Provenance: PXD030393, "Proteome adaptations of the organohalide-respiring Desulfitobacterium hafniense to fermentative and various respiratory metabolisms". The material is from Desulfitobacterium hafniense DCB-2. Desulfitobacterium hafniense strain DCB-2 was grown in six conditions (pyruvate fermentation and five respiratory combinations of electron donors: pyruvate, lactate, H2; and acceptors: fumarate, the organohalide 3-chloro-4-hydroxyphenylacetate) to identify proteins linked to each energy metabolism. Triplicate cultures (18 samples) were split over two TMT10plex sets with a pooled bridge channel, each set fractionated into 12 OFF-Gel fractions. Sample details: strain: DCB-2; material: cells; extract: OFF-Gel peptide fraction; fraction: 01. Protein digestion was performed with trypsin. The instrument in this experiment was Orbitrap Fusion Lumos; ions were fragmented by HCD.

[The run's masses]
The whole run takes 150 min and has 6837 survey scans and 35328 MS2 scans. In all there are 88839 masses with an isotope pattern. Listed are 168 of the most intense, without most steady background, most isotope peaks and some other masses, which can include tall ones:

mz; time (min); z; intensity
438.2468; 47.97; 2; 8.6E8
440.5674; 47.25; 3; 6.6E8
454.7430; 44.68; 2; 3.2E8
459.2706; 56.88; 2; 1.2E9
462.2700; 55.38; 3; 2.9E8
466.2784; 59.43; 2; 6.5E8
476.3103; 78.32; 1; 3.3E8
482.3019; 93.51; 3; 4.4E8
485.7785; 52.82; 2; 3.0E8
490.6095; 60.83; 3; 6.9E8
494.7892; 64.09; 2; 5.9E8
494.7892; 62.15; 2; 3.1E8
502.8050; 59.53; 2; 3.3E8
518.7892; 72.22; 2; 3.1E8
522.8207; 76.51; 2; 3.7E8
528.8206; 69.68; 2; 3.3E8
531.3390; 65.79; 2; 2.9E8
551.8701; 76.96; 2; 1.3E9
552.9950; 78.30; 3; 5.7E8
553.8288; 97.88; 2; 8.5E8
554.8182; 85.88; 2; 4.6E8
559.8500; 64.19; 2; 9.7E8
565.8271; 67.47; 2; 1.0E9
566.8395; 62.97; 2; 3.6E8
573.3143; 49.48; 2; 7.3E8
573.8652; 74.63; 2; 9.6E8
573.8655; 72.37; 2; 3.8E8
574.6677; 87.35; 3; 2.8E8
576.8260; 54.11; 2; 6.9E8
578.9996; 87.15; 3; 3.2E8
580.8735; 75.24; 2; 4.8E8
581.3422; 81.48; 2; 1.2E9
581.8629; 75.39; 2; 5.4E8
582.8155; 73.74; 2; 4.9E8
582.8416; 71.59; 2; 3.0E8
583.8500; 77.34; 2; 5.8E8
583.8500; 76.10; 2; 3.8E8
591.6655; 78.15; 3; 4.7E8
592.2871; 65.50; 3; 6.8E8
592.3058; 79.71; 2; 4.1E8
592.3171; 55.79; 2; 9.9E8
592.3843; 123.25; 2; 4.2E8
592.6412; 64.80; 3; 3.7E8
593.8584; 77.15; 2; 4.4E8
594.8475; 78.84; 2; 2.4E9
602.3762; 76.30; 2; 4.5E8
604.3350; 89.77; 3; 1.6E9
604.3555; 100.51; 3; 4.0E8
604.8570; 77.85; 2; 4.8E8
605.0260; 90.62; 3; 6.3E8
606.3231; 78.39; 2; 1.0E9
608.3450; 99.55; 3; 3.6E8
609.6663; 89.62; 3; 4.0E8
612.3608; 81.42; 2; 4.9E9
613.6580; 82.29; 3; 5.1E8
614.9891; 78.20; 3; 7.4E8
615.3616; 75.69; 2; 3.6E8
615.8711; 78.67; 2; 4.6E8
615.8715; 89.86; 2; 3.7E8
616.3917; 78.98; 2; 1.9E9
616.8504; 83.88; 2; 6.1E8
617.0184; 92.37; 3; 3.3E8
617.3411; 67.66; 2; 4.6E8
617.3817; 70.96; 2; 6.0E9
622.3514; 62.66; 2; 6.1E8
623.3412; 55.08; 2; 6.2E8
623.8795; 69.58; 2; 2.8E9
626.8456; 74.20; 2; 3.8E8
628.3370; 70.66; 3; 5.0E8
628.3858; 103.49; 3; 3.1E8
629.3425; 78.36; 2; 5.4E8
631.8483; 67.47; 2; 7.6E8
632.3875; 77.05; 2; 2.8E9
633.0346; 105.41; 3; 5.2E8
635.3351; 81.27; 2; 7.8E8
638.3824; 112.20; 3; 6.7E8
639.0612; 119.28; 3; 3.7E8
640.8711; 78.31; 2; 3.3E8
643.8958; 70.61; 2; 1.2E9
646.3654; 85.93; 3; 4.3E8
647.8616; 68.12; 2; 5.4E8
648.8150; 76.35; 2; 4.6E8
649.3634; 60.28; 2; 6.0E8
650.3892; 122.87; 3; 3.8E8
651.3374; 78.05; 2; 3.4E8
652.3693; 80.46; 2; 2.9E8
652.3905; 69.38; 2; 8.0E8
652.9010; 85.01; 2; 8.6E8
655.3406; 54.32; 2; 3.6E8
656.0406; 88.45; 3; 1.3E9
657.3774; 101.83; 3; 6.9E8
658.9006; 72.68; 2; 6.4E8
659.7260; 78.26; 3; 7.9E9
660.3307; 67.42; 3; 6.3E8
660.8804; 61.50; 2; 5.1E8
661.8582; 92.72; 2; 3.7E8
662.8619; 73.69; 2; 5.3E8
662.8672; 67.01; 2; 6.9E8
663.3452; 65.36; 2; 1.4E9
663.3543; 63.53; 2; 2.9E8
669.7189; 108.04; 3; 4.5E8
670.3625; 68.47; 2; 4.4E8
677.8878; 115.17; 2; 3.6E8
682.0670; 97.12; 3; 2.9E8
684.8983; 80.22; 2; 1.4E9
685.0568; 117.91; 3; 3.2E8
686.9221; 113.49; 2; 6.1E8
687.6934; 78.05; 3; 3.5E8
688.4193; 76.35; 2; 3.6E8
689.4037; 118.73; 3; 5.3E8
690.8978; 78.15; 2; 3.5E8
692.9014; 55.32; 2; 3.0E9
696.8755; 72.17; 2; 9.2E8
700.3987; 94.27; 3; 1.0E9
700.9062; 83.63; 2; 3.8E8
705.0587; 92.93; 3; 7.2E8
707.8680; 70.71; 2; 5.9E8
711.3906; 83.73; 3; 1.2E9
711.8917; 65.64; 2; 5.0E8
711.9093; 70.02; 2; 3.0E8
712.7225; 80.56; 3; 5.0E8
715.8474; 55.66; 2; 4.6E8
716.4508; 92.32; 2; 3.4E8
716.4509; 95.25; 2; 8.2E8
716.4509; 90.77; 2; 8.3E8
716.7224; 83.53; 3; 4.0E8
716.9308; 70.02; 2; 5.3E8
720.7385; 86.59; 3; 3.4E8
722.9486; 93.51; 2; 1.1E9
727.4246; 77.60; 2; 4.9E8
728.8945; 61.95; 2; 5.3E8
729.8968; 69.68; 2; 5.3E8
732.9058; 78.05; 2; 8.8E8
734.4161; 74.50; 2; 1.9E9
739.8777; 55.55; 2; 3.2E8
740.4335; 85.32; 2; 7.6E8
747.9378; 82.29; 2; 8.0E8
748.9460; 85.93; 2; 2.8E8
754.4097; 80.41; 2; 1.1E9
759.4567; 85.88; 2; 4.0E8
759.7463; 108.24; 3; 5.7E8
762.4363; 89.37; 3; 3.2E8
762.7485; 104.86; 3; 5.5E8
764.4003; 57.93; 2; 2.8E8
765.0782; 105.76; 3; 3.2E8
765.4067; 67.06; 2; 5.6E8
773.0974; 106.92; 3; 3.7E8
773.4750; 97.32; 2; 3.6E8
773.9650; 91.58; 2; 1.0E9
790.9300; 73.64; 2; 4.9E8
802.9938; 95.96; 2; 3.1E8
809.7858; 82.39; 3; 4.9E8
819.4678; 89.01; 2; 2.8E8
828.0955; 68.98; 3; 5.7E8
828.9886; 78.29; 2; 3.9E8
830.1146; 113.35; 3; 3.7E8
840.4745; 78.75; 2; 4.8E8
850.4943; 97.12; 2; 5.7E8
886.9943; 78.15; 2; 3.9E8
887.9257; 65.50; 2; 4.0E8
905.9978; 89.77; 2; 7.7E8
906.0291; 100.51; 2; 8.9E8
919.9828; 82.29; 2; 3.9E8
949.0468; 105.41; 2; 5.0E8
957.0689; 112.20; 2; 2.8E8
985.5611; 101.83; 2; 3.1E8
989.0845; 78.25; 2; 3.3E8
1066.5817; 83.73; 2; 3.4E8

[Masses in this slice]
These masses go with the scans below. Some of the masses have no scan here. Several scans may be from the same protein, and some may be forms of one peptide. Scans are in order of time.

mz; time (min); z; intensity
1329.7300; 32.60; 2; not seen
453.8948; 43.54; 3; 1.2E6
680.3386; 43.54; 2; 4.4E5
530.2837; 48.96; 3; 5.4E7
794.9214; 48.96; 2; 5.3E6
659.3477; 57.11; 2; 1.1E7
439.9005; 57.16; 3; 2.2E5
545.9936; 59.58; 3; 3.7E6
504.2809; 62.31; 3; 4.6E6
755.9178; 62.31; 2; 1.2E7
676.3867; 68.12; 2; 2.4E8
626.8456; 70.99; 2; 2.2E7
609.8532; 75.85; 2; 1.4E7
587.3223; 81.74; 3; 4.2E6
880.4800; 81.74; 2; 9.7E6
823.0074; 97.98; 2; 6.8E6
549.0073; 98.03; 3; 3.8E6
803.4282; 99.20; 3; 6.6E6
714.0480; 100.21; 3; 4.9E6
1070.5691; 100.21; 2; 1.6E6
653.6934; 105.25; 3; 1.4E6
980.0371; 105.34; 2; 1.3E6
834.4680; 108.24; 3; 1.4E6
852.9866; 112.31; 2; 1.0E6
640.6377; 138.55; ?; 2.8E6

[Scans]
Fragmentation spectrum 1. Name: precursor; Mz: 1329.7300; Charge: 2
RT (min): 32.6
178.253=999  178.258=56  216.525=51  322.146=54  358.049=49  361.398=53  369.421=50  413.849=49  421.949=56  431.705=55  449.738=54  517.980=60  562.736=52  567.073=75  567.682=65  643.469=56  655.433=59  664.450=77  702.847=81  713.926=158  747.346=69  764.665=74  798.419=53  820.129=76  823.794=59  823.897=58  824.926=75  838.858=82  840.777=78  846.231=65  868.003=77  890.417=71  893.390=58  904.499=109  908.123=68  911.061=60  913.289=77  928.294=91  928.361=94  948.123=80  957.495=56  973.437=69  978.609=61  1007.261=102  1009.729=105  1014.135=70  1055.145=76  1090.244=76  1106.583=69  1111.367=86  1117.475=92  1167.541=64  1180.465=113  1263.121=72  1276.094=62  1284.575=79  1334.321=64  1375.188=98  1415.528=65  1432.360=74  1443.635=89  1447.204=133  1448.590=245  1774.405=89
Explained peaks: -
Possible sequences: no confident match

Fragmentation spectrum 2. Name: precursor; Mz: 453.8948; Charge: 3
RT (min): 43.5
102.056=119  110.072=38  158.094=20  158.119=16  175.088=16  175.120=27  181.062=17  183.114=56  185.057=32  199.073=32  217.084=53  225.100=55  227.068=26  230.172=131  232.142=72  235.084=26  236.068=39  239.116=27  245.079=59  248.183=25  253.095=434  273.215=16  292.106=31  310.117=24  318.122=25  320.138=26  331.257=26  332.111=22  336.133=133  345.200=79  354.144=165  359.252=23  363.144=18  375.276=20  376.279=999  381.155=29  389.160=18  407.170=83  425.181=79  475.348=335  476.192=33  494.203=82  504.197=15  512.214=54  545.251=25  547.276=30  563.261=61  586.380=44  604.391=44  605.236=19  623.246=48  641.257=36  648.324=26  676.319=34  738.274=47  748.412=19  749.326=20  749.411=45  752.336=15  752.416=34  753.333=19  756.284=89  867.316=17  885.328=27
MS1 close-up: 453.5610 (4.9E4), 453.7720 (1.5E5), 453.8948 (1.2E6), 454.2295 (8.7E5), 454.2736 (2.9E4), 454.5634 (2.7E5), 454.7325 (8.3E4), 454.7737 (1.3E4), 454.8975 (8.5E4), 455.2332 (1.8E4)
Explained peaks: 376.279 -> y1 +K(+229.16); 475.348 -> y2 +V; 604.391 -> y3 +E; 253.095 -> b2 +DH; 354.144 -> b3 +T; 425.181 -> b4 +A; 512.214 -> b5 +S; 641.257 -> b6 +E; 756.284 -> b7 +D; 885.328 -> b8 +E; 359.252 -> y1-NH3; 586.380 -> y3-H2O; 235.084 -> b2-H2O; 336.133 -> b3-H2O; 407.170 -> b4-H2O; 494.203 -> b5-H2O; 623.246 -> b6-H2O; 738.274 -> b7-H2O; 867.316 -> b8-H2O; 225.100 -> a2; 199.073 -> internal-SE-H2O; 217.084 -> internal-SE; 227.068 -> internal-ED-H2O; 239.116 -> internal-HT; 245.079 -> internal-ED; 332.111 -> internal-SED; 102.056 -> imm E; 110.072 -> imm H; 230.172 -> intact tag
Possible sequences:
#1 DHTASEDEVK(+229.16): secure

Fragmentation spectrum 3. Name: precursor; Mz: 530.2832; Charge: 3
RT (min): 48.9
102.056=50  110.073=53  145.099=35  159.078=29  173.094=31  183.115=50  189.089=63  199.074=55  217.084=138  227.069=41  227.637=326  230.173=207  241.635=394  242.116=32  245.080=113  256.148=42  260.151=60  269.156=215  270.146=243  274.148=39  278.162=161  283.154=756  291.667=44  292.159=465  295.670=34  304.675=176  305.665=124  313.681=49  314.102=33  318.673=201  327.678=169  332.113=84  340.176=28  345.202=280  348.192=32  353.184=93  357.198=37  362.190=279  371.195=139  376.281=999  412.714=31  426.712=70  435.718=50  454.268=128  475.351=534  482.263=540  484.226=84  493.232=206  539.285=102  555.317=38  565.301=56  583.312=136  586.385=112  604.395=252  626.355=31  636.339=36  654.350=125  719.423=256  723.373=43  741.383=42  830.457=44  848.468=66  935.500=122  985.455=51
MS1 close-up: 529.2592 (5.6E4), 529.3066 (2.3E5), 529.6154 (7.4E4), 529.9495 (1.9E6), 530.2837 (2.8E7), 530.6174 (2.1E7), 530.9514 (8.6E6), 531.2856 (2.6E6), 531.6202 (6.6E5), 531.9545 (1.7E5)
Against scan 2, this peptide measures about 229.17 Da heavier. Shared peaks include that scan's y1, y2 and y3. Shifted by that mass: that scan's b2 to 482.263, b3 to 583.312, b4 to 654.350, b5 to 741.383, b7 to 985.455.
Explained peaks: 376.281 -> y1 +K(+229.16); 475.351 -> y2 +V; 604.395 -> y3 +E; 719.423 -> y4 +D; 848.468 -> y5 +E; 935.500 -> y6 +S; 345.202 -> b1 +(+229.16)-D; 482.263 -> b2 +H; 241.635 -> b2^2; 583.312 -> b3 +T; 292.159 -> b3^2; 654.350 -> b4 +A; 327.678 -> b4^2; 741.383 -> b5 +S; 371.195 -> b5^2; 435.718 -> b6^2 +E; 985.455 -> b7 +D; 493.232 -> b7^2; 586.385 -> y3-H2O; 830.457 -> y5-H2O; 565.301 -> b3-H2O; 283.154 -> b3-H2O^2; 636.339 -> b4-H2O; 318.673 -> b4-H2O^2; 723.373 -> b5-H2O; 362.190 -> b5-H2O^2; 426.712 -> b6-H2O^2; 484.226 -> b7-H2O^2; 454.268 -> a2; 555.317 -> a3; 626.355 -> a4; 145.099 -> internal-TA-CO; 159.078 -> internal-AS; 173.094 -> internal-TA; 189.089 -> internal-SE-CO; 199.074 -> internal-SE-H2O; 217.084 -> internal-SE; 227.069 -> internal-ED-H2O; 245.080 -> internal-ED; 314.102 -> internal-SED-H2O; 332.113 -> internal-SED; 102.056 -> imm E; 110.073 -> imm H; 230.173 -> intact tag
Possible sequences:
#1 (+229.16)-DHTASEDEVK(+229.16): secure

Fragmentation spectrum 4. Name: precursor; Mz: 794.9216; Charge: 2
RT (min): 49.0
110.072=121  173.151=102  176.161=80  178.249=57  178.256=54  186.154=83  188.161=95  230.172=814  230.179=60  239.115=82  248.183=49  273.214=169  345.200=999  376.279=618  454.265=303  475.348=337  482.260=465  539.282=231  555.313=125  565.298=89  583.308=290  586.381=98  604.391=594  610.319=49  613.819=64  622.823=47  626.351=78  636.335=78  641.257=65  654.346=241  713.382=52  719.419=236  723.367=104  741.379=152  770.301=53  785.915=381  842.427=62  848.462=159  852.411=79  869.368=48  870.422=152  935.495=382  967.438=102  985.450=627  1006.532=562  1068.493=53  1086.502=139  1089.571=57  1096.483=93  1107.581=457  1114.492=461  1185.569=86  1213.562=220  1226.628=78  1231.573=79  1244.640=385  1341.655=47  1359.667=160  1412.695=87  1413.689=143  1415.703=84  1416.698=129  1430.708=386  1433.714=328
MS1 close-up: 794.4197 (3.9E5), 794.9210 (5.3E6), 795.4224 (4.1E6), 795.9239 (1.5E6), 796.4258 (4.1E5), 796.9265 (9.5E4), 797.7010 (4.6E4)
The same neutral mass as scan 3, in a different charge state and at about the same time. Shared peaks include scan 3's b5, b7, y1, y2, y3, y4, y5 and y6.
Explained peaks: 376.279 -> y1 +K(+229.16); 475.348 -> y2 +V; 604.391 -> y3 +E; 719.419 -> y4 +D; 848.462 -> y5 +E; 935.495 -> y6 +S; 1006.532 -> y7 +A; 1107.581 -> y8 +T; 1244.640 -> y9 +H; 622.823 -> y9^2; 345.200 -> b1 +(+229.16)-D; 482.260 -> b2 +H; 583.308 -> b3 +T; 654.346 -> b4 +A; 741.379 -> b5 +S; 870.422 -> b6 +E; 985.450 -> b7 +D; 1114.492 -> b8 +E; 1213.562 -> b9 +V; 586.381 -> y3-H2O; 1089.571 -> y8-H2O; 1226.628 -> y9-H2O; 613.819 -> y9-H2O^2; 565.298 -> b3-H2O; 636.335 -> b4-H2O; 723.367 -> b5-H2O; 852.411 -> b6-H2O; 967.438 -> b7-H2O; 1096.483 -> b8-H2O; 454.265 -> a2; 555.313 -> a3; 626.351 -> a4; 713.382 -> a5; 842.427 -> a6; 1086.502 -> a8; 1185.569 -> a9; 785.915 -> p-H2O^2; 239.115 -> internal-HT; 110.072 -> imm H; 230.172 -> intact tag
Possible sequences:
#1 (+229.16)-DHTASEDEVK(+229.16): secure

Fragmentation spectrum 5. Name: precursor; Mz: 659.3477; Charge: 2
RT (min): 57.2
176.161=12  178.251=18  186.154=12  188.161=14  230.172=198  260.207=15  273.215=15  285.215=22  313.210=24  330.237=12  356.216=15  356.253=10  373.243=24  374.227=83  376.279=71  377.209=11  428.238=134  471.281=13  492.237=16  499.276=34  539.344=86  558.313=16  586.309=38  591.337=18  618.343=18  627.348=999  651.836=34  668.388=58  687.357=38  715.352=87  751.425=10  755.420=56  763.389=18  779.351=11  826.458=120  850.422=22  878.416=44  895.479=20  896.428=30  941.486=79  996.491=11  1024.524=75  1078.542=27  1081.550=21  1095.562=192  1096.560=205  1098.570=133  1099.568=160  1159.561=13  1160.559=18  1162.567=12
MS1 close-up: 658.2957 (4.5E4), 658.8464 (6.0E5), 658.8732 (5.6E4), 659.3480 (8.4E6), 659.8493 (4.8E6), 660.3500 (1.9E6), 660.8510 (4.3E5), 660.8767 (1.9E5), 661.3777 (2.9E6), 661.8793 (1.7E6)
Explained peaks: 376.279 -> y1 +K(+229.16); 539.344 -> y2 +Y; 668.388 -> y3 +E; 755.420 -> y4 +S; 826.458 -> y5 +A; 941.486 -> y6 +D; 377.209 -> b1 +(+229.16)-M(+15.99); 492.237 -> b2 +D; 779.351 -> b5 +ASE; 428.238 -> b2-CH4SO; 499.276 -> b3-CH4SO; 586.309 -> b4-CH4SO; 715.352 -> b5-CH4SO; 878.416 -> b6-CH4SO; 627.348 -> p-CH4SO^2; 230.172 -> intact tag
Possible sequences:
#1 (+229.16)-M(+15.99)DASEYK(+229.16): probable

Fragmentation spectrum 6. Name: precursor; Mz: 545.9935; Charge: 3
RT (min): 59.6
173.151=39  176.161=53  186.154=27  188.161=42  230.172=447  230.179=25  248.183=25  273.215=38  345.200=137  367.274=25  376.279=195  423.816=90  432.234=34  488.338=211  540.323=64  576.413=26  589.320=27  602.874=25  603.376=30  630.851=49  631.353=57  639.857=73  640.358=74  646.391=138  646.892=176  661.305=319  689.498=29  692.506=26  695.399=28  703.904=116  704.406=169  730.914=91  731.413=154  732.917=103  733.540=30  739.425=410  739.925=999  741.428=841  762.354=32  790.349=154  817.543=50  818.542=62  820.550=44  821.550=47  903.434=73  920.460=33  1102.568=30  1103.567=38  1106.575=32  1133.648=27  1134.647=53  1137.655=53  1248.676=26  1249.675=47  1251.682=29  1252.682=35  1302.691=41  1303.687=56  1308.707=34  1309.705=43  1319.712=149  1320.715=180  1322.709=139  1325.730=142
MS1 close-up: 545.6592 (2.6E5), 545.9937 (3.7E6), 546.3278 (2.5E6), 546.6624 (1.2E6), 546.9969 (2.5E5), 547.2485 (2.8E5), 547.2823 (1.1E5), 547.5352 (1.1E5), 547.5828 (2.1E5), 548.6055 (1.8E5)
Explained peaks: 376.279 -> y1 +K(+229.16); 733.540 -> y2 +K(+229.16); 367.274 -> y2^2; 423.816 -> y3^2 +L; 488.338 -> y4^2 +E; 602.874 -> y6^2 +ND; 646.391 -> y7^2 +S; 345.200 -> b1 +(+229.16)-D; 432.234 -> b2 +S; 661.305 -> b4 +ND; 790.349 -> b5 +E; 903.434 -> b6 +L; 630.851 -> b7^2 +K(+229.16); 762.354 -> a5; 540.323 -> p-NH3^3; 230.172 -> intact tag; 603.376 -> y6^2+i; 631.353 -> b7^2+i; 646.892 -> y7^2+i
Possible sequences:
#1 (+229.16)-DSNDELK(+229.16)K(+229.16): secure

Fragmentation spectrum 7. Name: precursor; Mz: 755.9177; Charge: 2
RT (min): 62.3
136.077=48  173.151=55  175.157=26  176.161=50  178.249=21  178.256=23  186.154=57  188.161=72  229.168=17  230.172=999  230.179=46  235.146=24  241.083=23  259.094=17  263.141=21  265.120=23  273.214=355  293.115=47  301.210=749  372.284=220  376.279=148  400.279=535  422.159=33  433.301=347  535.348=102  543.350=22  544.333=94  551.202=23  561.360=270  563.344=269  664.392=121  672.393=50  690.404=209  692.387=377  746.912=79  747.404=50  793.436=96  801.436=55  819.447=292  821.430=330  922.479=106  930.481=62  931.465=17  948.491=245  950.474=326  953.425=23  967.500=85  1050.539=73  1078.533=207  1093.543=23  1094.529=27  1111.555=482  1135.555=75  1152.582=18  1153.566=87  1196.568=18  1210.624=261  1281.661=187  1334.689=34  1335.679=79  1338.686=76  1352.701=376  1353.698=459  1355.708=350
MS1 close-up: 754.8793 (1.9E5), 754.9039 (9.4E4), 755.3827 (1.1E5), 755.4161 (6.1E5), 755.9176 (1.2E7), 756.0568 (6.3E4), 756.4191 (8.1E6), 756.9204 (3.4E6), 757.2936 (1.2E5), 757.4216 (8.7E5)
Explained peaks: 376.279 -> y1 +K(+229.16); 433.301 -> y2 +G; 561.360 -> y3 +Q; 690.404 -> y4 +E; 819.447 -> y5 +E; 948.491 -> y6 +E; 1111.555 -> y7 +Y; 1210.624 -> y8 +V; 301.210 -> b1 +(+229.16)-A; 400.279 -> b2 +V; 563.344 -> b3 +Y; 692.387 -> b4 +E; 821.430 -> b5 +E; 950.474 -> b6 +E; 1078.533 -> b7 +Q; 1135.555 -> b8 +G; 543.350 -> y3-H2O; 544.333 -> y3-NH3; 672.393 -> y4-H2O; 801.436 -> y5-H2O; 930.481 -> y6-H2O; 931.465 -> y6-NH3; 1093.543 -> y7-H2O; 1094.529 -> y7-NH3; 273.214 -> a1; 372.284 -> a2; 535.348 -> a3; 664.392 -> a4; 793.436 -> a5; 922.479 -> a6; 1050.539 -> a7; 746.912 -> p-H2O^2; 747.404 -> p-NH3^2; 235.146 -> internal-VY-CO; 241.083 -> internal-EE-H2O; 259.094 -> internal-EE; 263.141 -> internal-VY; 265.120 -> internal-YE-CO; 293.115 -> internal-YE; 422.159 -> internal-YEE; 551.202 -> internal-YEEE; 136.077 -> imm Y; 230.172 -> intact tag
Possible sequences:
#1 (+229.16)-AVYEEEQGK(+229.16): secure

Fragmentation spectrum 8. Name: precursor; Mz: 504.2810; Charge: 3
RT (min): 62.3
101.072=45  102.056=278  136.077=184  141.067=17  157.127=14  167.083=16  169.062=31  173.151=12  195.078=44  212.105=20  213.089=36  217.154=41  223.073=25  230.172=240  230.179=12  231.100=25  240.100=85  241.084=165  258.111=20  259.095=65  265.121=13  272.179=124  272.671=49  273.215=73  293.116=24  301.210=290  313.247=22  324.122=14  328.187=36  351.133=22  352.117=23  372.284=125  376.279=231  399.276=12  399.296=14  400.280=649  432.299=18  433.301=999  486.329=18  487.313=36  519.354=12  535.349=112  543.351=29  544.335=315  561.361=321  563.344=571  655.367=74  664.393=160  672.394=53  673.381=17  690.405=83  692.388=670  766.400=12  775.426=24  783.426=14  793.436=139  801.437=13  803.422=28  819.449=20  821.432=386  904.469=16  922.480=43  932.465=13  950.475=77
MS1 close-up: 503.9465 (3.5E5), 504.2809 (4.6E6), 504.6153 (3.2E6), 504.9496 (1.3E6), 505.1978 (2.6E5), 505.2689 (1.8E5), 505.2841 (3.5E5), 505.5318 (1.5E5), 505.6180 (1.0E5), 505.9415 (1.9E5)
Same neutral mass as scan 7, in a different charge state and at about the same time. The peaks in common include that scan's b4, b5, b6, y1, y2, y3, y4 and y5.
Explained peaks: 376.279 -> y1 +K(+229.16); 433.301 -> y2 +G; 217.154 -> y2^2; 561.361 -> y3 +Q; 690.405 -> y4 +E; 819.449 -> y5 +E; 301.210 -> b1 +(+229.16)-A; 400.280 -> b2 +V; 563.344 -> b3 +Y; 692.388 -> b4 +E; 821.432 -> b5 +E; 950.475 -> b6 +E; 543.351 -> y3-H2O; 544.335 -> y3-NH3; 272.671 -> y3-NH3^2; 672.394 -> y4-H2O; 673.381 -> y4-NH3; 801.437 -> y5-H2O; 803.422 -> b5-H2O; 932.465 -> b6-H2O; 273.215 -> a1; 372.284 -> a2; 535.349 -> a3; 664.393 -> a4; 793.436 -> a5; 922.480 -> a6; 231.100 -> internal-EE-CO; 240.100 -> internal-EQ-H2O; 241.084 -> internal-EE-H2O; 258.111 -> internal-EQ; 259.095 -> internal-EE; 265.121 -> internal-YE-CO; 293.116 -> internal-YE; 101.072 -> imm Q; 102.056 -> imm E; 136.077 -> imm Y; 230.172 -> intact tag
Possible sequences:
#1 (+229.16)-AVYEEEQGK(+229.16): secure

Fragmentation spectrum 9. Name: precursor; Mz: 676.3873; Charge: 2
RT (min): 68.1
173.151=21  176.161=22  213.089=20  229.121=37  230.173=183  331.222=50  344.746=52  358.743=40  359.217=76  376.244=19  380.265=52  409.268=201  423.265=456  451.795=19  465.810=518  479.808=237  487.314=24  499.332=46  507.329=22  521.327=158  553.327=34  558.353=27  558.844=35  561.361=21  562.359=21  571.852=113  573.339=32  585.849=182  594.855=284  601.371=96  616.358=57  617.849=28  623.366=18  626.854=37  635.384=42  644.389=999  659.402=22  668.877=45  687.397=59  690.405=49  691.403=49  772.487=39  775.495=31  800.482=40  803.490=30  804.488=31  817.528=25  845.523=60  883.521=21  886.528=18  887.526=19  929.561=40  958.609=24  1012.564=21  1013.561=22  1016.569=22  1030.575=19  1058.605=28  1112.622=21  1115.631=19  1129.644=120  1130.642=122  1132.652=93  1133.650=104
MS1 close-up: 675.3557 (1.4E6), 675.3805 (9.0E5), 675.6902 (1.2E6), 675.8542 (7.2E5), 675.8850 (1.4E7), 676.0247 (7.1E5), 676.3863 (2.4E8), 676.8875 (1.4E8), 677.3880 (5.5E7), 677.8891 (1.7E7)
Explained peaks: 359.217 -> b1 +(+229.16)-E; 845.523 -> b3 +K(+229.16)E; 958.609 -> b4 +I; 479.808 -> b4^2; 553.327 -> b5^2 +M(+15.99); 617.849 -> b6^2 +E; 229.121 -> y2-H2O; 929.561 -> y6-CH4SO; 331.222 -> a1; 817.528 -> a3; 644.389 -> p-CH4SO^2; 230.173 -> intact tag
Possible sequences:
#1 (+229.16)-EK(+229.16)EIM(+15.99)EV: probable

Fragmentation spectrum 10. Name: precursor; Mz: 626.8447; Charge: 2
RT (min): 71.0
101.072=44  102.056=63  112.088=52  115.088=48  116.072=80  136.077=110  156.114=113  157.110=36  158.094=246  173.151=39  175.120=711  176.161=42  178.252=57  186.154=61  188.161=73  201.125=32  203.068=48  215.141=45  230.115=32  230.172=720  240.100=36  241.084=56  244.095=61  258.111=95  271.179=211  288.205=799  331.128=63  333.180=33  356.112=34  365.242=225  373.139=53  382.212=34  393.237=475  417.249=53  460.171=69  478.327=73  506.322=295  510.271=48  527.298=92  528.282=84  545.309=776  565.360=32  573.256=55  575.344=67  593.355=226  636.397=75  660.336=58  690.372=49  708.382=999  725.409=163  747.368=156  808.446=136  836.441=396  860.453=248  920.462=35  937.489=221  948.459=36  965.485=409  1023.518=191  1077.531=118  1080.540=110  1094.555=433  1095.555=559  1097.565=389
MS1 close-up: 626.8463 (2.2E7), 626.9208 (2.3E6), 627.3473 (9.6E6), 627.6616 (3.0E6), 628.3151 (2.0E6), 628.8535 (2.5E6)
Explained peaks: 175.120 -> y1 +R; 288.205 -> y2 +L; 417.249 -> y3 +E; 545.309 -> y4 +Q; 660.336 -> y5 +D; 747.368 -> y6 +S; 860.453 -> y7 +L; 393.237 -> b1 +(+229.16)-Y; 506.322 -> b2 +L; 593.355 -> b3 +S; 708.382 -> b4 +D; 836.441 -> b5 +Q; 965.485 -> b6 +E; 157.110 -> y1-H2O; 158.094 -> y1-NH3; 271.179 -> y2-NH3; 527.298 -> y4-H2O; 528.282 -> y4-NH3; 575.344 -> b3-H2O; 690.372 -> b4-H2O; 948.459 -> b6-NH3; 365.242 -> a1; 478.327 -> a2; 565.360 -> a3; 808.446 -> a5; 937.489 -> a6; 201.125 -> internal-LS; 203.068 -> internal-SD; 230.115 -> internal-QE-CO; 240.100 -> internal-QE-H2O; 244.095 -> internal-DQ; 258.111 -> internal-QE; 331.128 -> internal-SDQ; 373.139 -> internal-DQE; 460.171 -> internal-SDQE; 101.072 -> imm Q; 102.056 -> imm E; 112.088 -> imm R-NH3; 136.077 -> imm Y; 230.172 -> intact tag
Possible sequences:
#1 (+229.16)-YLSDQELR: secure

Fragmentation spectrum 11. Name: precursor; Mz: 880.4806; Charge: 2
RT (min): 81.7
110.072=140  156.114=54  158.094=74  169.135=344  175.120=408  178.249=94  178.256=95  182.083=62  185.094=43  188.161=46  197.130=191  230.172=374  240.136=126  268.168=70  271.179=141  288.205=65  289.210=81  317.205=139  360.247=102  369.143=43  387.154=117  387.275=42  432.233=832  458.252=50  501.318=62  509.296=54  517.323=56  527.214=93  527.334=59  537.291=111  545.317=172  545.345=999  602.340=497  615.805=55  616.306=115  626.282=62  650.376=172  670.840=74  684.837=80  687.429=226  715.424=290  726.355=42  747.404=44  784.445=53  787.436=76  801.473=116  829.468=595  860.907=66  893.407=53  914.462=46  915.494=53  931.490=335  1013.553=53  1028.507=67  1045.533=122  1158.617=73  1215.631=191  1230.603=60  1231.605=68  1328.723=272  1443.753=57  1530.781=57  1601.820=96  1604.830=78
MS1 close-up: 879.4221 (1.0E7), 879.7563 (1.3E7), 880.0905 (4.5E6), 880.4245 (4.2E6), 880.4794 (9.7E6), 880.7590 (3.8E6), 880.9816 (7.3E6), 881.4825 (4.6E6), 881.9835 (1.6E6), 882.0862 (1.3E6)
Explained peaks: 175.120 -> y1 +R; 288.205 -> y2 +I; 387.275 -> y3 +V; 545.345 -> y5 +GT; 747.404 -> y7 +SD; 931.490 -> y9 +PS; 1045.533 -> y10 +N; 1158.617 -> y11 +L; 1215.631 -> y12 +G; 1328.723 -> y13 +L; 1443.753 -> y14 +D; 317.205 -> b1 +(+229.16)-S; 432.233 -> b2 +D; 545.317 -> b3 +L; 602.340 -> b4 +G; 715.424 -> b5 +L; 829.468 -> b6 +N; 1013.553 -> b8 +PS; 158.094 -> y1-NH3; 271.179 -> y2-NH3; 527.334 -> y5-H2O; 914.462 -> y9-NH3; 1028.507 -> y10-NH3; 289.210 -> a1; 517.323 -> a3; 687.429 -> a5; 801.473 -> a6; 185.094 -> internal-PS; 387.154 -> internal-PSSD; 230.172 -> intact tag
Possible sequences:
#1 (+229.16)-SDLGLNPSSDGTVIR: secure

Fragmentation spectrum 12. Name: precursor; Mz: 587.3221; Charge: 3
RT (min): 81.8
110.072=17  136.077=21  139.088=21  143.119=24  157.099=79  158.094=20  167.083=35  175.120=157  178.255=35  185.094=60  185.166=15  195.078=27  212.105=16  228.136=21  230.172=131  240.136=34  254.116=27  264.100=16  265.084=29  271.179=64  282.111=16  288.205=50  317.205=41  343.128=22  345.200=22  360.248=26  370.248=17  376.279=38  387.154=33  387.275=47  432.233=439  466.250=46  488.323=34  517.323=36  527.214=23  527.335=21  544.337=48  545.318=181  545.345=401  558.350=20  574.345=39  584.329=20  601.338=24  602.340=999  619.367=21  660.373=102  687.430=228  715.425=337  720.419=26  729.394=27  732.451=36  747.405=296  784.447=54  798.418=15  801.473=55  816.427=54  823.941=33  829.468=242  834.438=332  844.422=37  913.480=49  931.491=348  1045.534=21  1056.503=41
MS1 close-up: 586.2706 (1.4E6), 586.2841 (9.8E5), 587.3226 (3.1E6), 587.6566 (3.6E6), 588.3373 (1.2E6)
Same neutral mass as scan 11, at another charge and at about the same time. Recurring here: scan 11's b6, y1, y2, y3, y5, y7, y9 and y10.
Explained peaks: 175.120 -> y1 +R; 288.205 -> y2 +I; 387.275 -> y3 +V; 488.323 -> y4 +T; 545.345 -> y5 +G; 660.373 -> y6 +D; 747.405 -> y7 +S; 834.438 -> y8 +S; 931.491 -> y9 +P; 466.250 -> y9^2; 1045.534 -> y10 +N; 317.205 -> b1 +(+229.16)-S; 432.233 -> b2 +D; 545.318 -> b3 +L; 602.340 -> b4 +G; 715.425 -> b5 +L; 829.468 -> b6 +N; 158.094 -> y1-NH3; 271.179 -> y2-NH3; 370.248 -> y3-NH3; 527.335 -> y5-H2O; 729.394 -> y7-H2O; 816.427 -> y8-H2O; 913.480 -> y9-H2O; 584.329 -> b4-H2O; 517.323 -> a3; 574.345 -> a4; 687.430 -> a5; 801.473 -> a6; 157.099 -> internal-PS-CO; 167.083 -> internal-PS-H2O; 185.094 -> internal-PS; 212.105 -> internal-NP; 228.136 -> internal-LN; 387.154 -> internal-PSSD; 230.172 -> intact tag
Possible sequences:
#1 (+229.16)-SDLGLNPSSDGTVIR: secure

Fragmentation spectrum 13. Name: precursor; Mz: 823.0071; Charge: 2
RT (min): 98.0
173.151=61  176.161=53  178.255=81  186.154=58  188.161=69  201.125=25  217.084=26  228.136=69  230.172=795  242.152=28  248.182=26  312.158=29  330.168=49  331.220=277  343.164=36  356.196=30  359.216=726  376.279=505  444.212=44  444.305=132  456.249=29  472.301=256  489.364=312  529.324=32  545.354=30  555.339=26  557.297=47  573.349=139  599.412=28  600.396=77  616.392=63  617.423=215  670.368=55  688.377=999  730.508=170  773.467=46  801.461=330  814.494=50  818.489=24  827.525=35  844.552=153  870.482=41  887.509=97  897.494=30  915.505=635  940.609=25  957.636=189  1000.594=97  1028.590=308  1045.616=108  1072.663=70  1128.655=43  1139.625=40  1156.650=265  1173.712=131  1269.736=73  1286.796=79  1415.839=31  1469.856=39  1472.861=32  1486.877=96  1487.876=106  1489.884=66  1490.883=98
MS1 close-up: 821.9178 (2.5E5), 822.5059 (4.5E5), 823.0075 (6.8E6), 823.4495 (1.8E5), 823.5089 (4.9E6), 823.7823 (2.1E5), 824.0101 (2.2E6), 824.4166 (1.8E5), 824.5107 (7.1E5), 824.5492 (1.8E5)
Explained peaks: 376.279 -> y1 +K(+229.16); 489.364 -> y2 +I; 617.423 -> y3 +Q; 730.508 -> y4 +L; 844.552 -> y5 +N; 957.636 -> y6 +L; 1072.663 -> y7 +D; 1173.712 -> y8 +T; 1286.796 -> y9 +I; 359.216 -> b1 +(+229.16)-E; 472.301 -> b2 +I; 573.349 -> b3 +T; 688.377 -> b4 +D; 801.461 -> b5 +L; 915.505 -> b6 +N; 1028.590 -> b7 +L; 1156.650 -> b8 +Q; 1269.736 -> b9 +I; 599.412 -> y3-H2O; 600.396 -> y3-NH3; 827.525 -> y5-NH3; 940.609 -> y6-NH3; 555.339 -> b3-H2O; 670.368 -> b4-H2O; 897.494 -> b6-H2O; 1139.625 -> b8-NH3; 331.220 -> a1; 444.305 -> a2; 545.354 -> a3; 773.467 -> a5; 887.509 -> a6; 1000.594 -> a7; 1128.655 -> a8; 814.494 -> p-NH3^2; 217.084 -> internal-TD; 228.136 -> internal-LN; 242.152 -> internal-LQ; 312.158 -> internal-ITD-H2O; 330.168 -> internal-ITD; 343.164 -> internal-DLN; 356.196 -> internal-NLQ; 444.212 -> internal-TDLN; 456.249 -> internal-DLNL; 230.172 -> intact tag
Possible sequences:
#1 (+229.16)-EITDLNLQIK(+229.16): secure

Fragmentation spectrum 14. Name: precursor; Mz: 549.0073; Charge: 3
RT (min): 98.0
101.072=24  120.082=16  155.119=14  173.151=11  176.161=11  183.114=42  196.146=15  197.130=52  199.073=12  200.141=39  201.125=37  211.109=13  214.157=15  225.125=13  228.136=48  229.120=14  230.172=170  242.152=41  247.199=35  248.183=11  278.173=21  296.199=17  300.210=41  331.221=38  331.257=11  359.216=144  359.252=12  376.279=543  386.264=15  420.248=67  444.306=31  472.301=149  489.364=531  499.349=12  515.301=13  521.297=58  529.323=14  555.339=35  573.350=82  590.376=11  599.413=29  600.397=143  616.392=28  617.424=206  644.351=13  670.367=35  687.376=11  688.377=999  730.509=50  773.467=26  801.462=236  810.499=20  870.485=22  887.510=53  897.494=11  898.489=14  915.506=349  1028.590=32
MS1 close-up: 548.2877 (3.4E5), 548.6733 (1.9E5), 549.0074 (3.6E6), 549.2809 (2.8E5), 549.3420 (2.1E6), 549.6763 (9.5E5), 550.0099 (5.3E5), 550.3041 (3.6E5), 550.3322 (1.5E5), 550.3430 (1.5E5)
Same neutral mass as scan 13, at another charge and at about the same time. Shared peaks include that scan's b4, b5, b6, b7, y1, y2, y3 and y4.
Explained peaks: 376.279 -> y1 +K(+229.16); 489.364 -> y2 +I; 617.424 -> y3 +Q; 730.509 -> y4 +L; 359.216 -> b1 +(+229.16)-E; 472.301 -> b2 +I; 573.350 -> b3 +T; 688.377 -> b4 +D; 801.462 -> b5 +L; 915.506 -> b6 +N; 1028.590 -> b7 +L; 359.252 -> y1-NH3; 599.413 -> y3-H2O; 600.397 -> y3-NH3; 555.339 -> b3-H2O; 670.367 -> b4-H2O; 897.494 -> b6-H2O; 331.221 -> a1; 444.306 -> a2; 773.467 -> a5; 887.510 -> a6; 200.141 -> internal-LN-CO; 201.125 -> internal-DL-CO; 214.157 -> internal-LQ-CO; 228.136 -> internal-LN; 229.120 -> internal-DL; 242.152 -> internal-LQ; 101.072 -> imm Q; 230.172 -> intact tag
Possible sequences:
#1 (+229.16)-EITDLNLQIK(+229.16): secure

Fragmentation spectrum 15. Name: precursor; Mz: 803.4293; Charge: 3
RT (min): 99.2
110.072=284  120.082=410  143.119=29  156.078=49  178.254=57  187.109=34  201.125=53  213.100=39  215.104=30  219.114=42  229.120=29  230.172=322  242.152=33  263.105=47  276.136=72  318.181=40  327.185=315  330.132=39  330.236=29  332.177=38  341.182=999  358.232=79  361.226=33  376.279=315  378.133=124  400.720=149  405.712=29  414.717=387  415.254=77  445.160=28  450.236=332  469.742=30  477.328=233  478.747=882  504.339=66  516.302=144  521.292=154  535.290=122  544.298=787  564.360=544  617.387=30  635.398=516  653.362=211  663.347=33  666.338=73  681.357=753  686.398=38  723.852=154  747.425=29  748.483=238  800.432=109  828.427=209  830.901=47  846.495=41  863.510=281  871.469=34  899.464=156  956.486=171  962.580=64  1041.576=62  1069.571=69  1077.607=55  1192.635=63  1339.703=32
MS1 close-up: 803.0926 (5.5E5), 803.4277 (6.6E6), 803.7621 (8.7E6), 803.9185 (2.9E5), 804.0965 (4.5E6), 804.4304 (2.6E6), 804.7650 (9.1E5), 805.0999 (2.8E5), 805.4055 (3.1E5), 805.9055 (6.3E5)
Explained peaks: 376.279 -> y1 +K(+229.16); 477.328 -> y2 +T; 564.360 -> y3 +S; 635.398 -> y4 +A; 748.483 -> y5 +L; 863.510 -> y6 +D; 962.580 -> y7 +V; 1077.607 -> y8 +D; 1192.635 -> y9 +D; 1339.703 -> y10 +F; 358.232 -> b1 +(+229.16)-Q; 415.254 -> b2 +G; 544.298 -> b3 +E; 681.357 -> b4 +H; 341.182 -> b4^2; 828.427 -> b5 +F; 414.717 -> b5^2; 899.464 -> b6 +A; 450.236 -> b6^2; 956.486 -> b7 +G; 478.747 -> b7^2; 1069.571 -> b8 +L; 535.290 -> b8^2; 666.338 -> b10^2 +FD; 723.852 -> b11^2 +D; 830.901 -> b13^2 +VD; 617.387 -> y4-H2O; 663.347 -> b4-H2O; 332.177 -> b4-H2O^2; 405.712 -> b5-H2O^2; 469.742 -> b7-H2O^2; 330.236 -> a1; 516.302 -> a3; 653.362 -> a4; 800.432 -> a5; 871.469 -> a6; 1041.576 -> a8; 187.109 -> internal-DV-CO; 201.125 -> internal-DL-CO; 215.104 -> internal-DV; 219.114 -> internal-FA; 229.120 -> internal-DL; 242.152 -> internal-AGL; 263.105 -> internal-FD; 276.136 -> internal-FAG; 330.132 -> internal-DDV; 378.133 -> internal-FDD; 445.160 -> internal-DDVD; 110.072 -> imm H; 120.082 -> imm F; 230.172 -> intact tag
Possible sequences:
#1 (+229.16)-QGEHFAGLFDDVDLASTK(+229.16): secure

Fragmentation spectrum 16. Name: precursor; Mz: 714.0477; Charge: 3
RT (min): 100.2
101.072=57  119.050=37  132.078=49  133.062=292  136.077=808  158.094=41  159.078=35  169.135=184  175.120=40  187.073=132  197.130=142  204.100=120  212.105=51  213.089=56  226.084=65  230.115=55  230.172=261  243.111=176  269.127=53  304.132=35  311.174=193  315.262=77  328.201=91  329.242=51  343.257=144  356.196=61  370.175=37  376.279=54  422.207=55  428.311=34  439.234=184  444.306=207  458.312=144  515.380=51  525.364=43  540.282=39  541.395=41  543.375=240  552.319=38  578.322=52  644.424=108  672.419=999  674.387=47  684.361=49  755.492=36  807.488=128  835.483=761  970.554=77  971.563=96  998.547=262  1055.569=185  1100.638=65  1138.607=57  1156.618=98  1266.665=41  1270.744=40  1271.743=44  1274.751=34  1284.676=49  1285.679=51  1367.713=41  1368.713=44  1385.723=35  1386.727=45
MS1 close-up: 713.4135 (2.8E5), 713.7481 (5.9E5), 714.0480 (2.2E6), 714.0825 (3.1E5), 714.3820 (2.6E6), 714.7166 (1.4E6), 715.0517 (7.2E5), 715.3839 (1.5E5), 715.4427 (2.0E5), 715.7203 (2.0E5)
Explained peaks: 133.062 -> y1 +N; 204.100 -> y2 +A; 343.257 -> b1 +(+229.16)-I; 444.306 -> b2 +T; 543.375 -> b3 +V; 672.419 -> b4 +E; 835.483 -> b5 +Y; 998.547 -> b6 +Y; 1055.569 -> b7 +G; 1156.618 -> b8 +T; 1284.676 -> b9 +Q; 1385.723 -> b10 +T; 187.073 -> y2-NH3; 525.364 -> b3-H2O; 1138.607 -> b8-H2O; 1266.665 -> b9-H2O; 1367.713 -> b10-H2O; 315.262 -> a1; 515.380 -> a3; 644.424 -> a4; 807.488 -> a5; 970.554 -> a6; 159.078 -> internal-GT; 169.135 -> internal-PV-CO; 197.130 -> internal-PV; 212.105 -> internal-TQ-H2O; 230.115 -> internal-TQ; 243.111 -> internal-NQ; 311.174 -> internal-PVN; 356.196 -> internal-NQL; 439.234 -> internal-PVNQ; 552.319 -> internal-PVNQL; 101.072 -> imm Q; 136.077 -> imm Y; 230.172 -> intact tag; 1285.679 -> b9+i; 1368.713 -> b10-H2O+i; 1386.727 -> b10+i
Possible sequences:
#1 (+229.16)-ITVEYYGTQTPVNQLAN: secure

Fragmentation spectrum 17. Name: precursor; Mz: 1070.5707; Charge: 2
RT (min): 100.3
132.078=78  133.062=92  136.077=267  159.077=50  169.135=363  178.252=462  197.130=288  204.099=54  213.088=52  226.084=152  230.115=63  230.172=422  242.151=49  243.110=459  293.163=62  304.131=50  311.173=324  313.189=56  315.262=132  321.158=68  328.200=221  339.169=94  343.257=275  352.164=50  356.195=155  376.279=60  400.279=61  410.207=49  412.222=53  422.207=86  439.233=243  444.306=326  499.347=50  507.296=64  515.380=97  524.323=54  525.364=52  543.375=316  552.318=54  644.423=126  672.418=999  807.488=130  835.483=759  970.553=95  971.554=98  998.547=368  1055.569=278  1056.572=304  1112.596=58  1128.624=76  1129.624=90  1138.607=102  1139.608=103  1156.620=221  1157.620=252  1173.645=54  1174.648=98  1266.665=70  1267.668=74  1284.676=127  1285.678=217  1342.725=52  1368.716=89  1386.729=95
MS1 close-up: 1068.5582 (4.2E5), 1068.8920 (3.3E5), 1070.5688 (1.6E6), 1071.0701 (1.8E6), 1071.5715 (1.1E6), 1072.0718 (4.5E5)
The same neutral mass as scan 16, in a different charge state and at about the same time. The peaks in common include that scan's b4, b5, b6, b7, b8, b9, y1 and y2.
Explained peaks: 133.062 -> y1 +N; 204.099 -> y2 +A; 343.257 -> b1 +(+229.16)-I; 444.306 -> b2 +T; 543.375 -> b3 +V; 672.418 -> b4 +E; 835.483 -> b5 +Y; 998.547 -> b6 +Y; 1055.569 -> b7 +G; 1156.620 -> b8 +T; 1284.676 -> b9 +Q; 525.364 -> b3-H2O; 1138.607 -> b8-H2O; 1266.665 -> b9-H2O; 315.262 -> a1; 515.380 -> a3; 644.423 -> a4; 807.488 -> a5; 970.553 -> a6; 1128.624 -> a8; 159.077 -> internal-GT; 169.135 -> internal-PV-CO; 197.130 -> internal-PV; 230.115 -> internal-TQ; 242.151 -> internal-QL; 243.110 -> internal-NQ; 311.173 -> internal-PVN; 313.189 -> internal-QLA; 356.195 -> internal-NQL; 412.222 -> internal-TPVN; 439.233 -> internal-PVNQ; 552.318 -> internal-PVNQL; 136.077 -> imm Y; 230.172 -> intact tag; 971.554 -> a6+i; 1056.572 -> b7+i; 1129.624 -> a8+i; 1139.608 -> b8-H2O+i; 1157.620 -> b8+i; 1267.668 -> b9-H2O+i
Possible sequences:
#1 (+229.16)-ITVEYYGTQTPVNQLAN: secure

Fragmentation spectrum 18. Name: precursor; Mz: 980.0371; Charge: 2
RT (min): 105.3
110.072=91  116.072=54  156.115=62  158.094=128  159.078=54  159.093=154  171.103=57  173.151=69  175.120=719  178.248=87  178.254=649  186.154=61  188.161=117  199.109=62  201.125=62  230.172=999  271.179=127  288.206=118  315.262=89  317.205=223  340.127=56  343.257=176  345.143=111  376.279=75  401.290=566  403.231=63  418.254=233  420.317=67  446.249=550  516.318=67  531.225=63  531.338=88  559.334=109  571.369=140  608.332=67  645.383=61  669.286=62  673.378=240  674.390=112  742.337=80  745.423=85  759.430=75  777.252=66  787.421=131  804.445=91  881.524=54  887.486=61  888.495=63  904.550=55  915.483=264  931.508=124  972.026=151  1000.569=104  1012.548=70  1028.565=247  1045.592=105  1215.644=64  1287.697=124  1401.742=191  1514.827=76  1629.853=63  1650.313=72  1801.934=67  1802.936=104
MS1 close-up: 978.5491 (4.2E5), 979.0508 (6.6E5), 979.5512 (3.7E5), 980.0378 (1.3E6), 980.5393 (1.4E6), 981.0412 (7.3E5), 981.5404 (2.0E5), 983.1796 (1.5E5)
Explained peaks: 175.120 -> y1 +R; 288.206 -> y2 +L; 401.290 -> y3 +I; 516.318 -> y4 +D; 674.390 -> y6 +SA; 745.423 -> y7 +A; 931.508 -> y8 +W; 317.205 -> b1 +(+229.16)-S; 446.249 -> b2 +E; 559.334 -> b3 +L; 673.378 -> b4 +N; 787.421 -> b5 +N; 915.483 -> b6 +Q; 1028.565 -> b7 +L; 158.094 -> y1-NH3; 271.179 -> y2-NH3; 418.254 -> a2; 531.338 -> a3; 645.383 -> a4; 759.430 -> a5; 887.486 -> a6; 1000.569 -> a7; 159.078 -> internal-AS; 345.143 -> internal-ASAD; 159.093 -> imm W; 230.172 -> intact tag; 888.495 -> a6+i
Possible sequences:
#1 (+229.16)-SELNNQLWASADILR: secure

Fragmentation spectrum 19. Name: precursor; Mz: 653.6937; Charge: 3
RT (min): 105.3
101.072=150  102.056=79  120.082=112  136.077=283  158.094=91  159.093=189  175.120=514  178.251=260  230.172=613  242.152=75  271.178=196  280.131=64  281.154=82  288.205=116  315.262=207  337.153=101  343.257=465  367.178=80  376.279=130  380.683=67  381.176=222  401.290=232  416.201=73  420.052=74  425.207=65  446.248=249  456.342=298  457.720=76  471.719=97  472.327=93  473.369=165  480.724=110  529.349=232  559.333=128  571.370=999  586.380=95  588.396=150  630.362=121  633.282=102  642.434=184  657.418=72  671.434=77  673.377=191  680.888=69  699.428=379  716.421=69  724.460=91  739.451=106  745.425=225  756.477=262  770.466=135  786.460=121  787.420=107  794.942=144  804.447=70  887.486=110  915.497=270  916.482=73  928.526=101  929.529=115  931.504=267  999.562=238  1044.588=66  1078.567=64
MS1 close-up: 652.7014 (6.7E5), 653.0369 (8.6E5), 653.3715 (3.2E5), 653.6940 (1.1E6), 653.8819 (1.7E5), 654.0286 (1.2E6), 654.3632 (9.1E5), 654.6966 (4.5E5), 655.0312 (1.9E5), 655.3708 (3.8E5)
The same neutral mass as scan 18, at another charge and at about the same time. The peaks in common include that scan's b3, b4, b5, y1, y2, y3, y7 and y8.
Explained peaks: 175.120 -> y1 +R; 288.205 -> y2 +L; 401.290 -> y3 +I; 745.425 -> y7; 931.504 -> y8 +W; 1044.588 -> y9 +L; 446.248 -> b2 +(+229.16)-SE; 559.333 -> b3 +L; 673.377 -> b4 +N; 787.420 -> b5 +N; 158.094 -> y1-NH3; 271.178 -> y2-NH3; 101.072 -> imm Q; 102.056 -> imm E; 159.093 -> imm W; 230.172 -> intact tag
Possible sequences:
#1 (+229.16)-SELNNQLWASADILR: secure

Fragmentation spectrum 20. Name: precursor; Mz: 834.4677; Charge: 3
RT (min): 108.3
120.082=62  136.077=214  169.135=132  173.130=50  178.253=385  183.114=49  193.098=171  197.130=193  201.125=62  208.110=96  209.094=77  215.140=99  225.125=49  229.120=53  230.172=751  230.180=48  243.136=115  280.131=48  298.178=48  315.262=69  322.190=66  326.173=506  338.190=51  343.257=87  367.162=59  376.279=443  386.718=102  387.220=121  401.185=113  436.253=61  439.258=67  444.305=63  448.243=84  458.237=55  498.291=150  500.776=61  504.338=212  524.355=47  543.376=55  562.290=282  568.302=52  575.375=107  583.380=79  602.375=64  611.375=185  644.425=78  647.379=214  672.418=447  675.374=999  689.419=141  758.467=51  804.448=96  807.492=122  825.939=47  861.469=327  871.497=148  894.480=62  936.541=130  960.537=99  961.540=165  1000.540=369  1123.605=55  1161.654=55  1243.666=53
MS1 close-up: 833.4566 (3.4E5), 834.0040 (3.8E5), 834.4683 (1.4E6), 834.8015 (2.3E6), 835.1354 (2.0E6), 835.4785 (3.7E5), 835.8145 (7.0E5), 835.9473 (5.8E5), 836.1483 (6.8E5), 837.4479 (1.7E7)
Explained peaks: 376.279 -> y1 +K(+229.16); 504.338 -> y2 +Q; 575.375 -> y3 +A; 689.419 -> y4 +N; 804.448 -> y5 +D; 861.469 -> y6 +G; 960.537 -> y7 +V; 448.243 -> b2 +(+229.16)-M(+15.99)A; 562.290 -> b3 +N; 675.374 -> b4 +I; 871.497 -> b6 +PV; 1000.540 -> b7 +E; 498.291 -> b3-CH4SO; 611.375 -> b4-CH4SO; 807.492 -> b6-CH4SO; 936.541 -> b7-CH4SO; 647.379 -> a4; 326.173 -> internal-PVE; 439.258 -> internal-IPVE; 568.302 -> internal-PVELE; 230.172 -> intact tag
Possible sequences:
#1 (+229.16)-M(+15.99)ANIPVELEVSLVGDNAQK(+229.16): secure

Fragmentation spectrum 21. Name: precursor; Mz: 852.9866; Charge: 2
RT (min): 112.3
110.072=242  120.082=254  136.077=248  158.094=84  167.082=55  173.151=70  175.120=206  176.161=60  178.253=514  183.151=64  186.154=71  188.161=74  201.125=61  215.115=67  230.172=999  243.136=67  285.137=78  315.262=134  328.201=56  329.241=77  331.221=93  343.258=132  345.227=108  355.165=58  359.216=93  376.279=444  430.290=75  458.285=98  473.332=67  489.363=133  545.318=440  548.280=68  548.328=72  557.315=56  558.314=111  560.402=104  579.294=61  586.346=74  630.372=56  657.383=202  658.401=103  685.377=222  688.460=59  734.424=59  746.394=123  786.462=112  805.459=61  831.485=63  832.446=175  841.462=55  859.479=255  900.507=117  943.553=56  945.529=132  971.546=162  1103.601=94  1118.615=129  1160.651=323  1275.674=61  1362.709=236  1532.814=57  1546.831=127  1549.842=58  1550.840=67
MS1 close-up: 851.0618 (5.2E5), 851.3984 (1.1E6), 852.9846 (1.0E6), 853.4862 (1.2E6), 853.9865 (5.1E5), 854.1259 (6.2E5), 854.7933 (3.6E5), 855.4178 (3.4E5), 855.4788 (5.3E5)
Explained peaks: 175.120 -> y1 +R; 345.227 -> y3 +LG; 734.424 -> y6 +FIE; 805.459 -> y7 +A; 1160.651 -> y10 +IQN; 1275.674 -> y11 +D; 1362.709 -> y12 +S; 343.258 -> b1 +(+229.16)-I; 430.290 -> b2 +S; 545.318 -> b3 +D; 658.401 -> b4 +I; 786.462 -> b5 +Q; 900.507 -> b6 +N; 971.546 -> b7 +A; 1118.615 -> b8 +F; 158.094 -> y1-NH3; 215.115 -> y2-NH3; 328.201 -> y3-NH3; 315.262 -> a1; 943.553 -> a7; 120.082 -> imm F; 230.172 -> intact tag
Possible sequences:
#1 (+229.16)-ISDIQNAFIELGR: secure

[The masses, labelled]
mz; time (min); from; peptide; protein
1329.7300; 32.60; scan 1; unknown; -
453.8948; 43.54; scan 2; DHTASEDEVK(+229.16); frr
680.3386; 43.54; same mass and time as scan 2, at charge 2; DHTASEDEVK(+229.16); frr
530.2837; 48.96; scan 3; (+229.16)-DHTASEDEVK(+229.16); frr
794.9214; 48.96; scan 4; (+229.16)-DHTASEDEVK(+229.16); frr
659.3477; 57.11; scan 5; (+229.16)-M(+15.99)DASEYK(+229.16); site-specific DNA-methyltransferase (adenine-specific) (B8FSH9)
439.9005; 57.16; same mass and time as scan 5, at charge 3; (+229.16)-M(+15.99)DASEYK(+229.16); site-specific DNA-methyltransferase (adenine-specific) (B8FSH9)
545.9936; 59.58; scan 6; (+229.16)-DSNDELK(+229.16)K(+229.16); frr
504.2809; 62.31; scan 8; (+229.16)-AVYEEEQGK(+229.16); site-specific DNA-methyltransferase (adenine-specific) (B8FSH9)
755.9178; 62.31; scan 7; (+229.16)-AVYEEEQGK(+229.16); site-specific DNA-methyltransferase (adenine-specific) (B8FSH9)
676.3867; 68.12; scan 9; (+229.16)-EK(+229.16)EIM(+15.99)EV; frr
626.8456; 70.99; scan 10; (+229.16)-YLSDQELR; site-specific DNA-methyltransferase (adenine-specific) (B8FSH9)
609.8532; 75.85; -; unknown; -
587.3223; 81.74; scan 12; (+229.16)-SDLGLNPSSDGTVIR; frr
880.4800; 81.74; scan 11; (+229.16)-SDLGLNPSSDGTVIR; frr
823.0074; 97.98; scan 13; (+229.16)-EITDLNLQIK(+229.16); site-specific DNA-methyltransferase (adenine-specific) (B8FSH9)
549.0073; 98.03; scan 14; (+229.16)-EITDLNLQIK(+229.16); site-specific DNA-methyltransferase (adenine-specific) (B8FSH9)
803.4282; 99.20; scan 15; (+229.16)-QGEHFAGLFDDVDLASTK(+229.16); site-specific DNA-methyltransferase (adenine-specific) (B8FSH9)
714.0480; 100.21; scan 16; (+229.16)-ITVEYYGTQTPVNQLAN; frr
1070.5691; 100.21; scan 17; (+229.16)-ITVEYYGTQTPVNQLAN; frr
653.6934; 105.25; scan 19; (+229.16)-SELNNQLWASADILR; site-specific DNA-methyltransferase (adenine-specific) (B8FSH9)
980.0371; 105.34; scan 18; (+229.16)-SELNNQLWASADILR; site-specific DNA-methyltransferase (adenine-specific) (B8FSH9)
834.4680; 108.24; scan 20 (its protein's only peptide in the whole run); (+229.16)-M(+15.99)ANIPVELEVSLVGDNAQK(+229.16); Uncharacterized protein (B8FX89) (rests on one peptide)
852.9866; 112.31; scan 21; (+229.16)-ISDIQNAFIELGR; site-specific DNA-methyltransferase (adenine-specific) (B8FSH9)
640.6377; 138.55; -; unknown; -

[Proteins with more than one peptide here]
- Scans 2, 3, 4, 6, 9, 11, 12, 16 and 17: 5 peptides of Ribosome-recycling factor (frr, B8FRG2). These scans cover residues 40-56, 85-99, 134-141, 145-154 and 179-185 of its 185 residues.
- Scans 5, 7, 8, 10, 13, 14, 15, 18, 19 and 21: 7 peptides of site-specific DNA-methyltransferase (adenine-specific) (Dhaf_3954, B8FSH9). These scans cover residues 2-16, 19-25, 36-52, 109-139 and 485-494 of its 525 residues.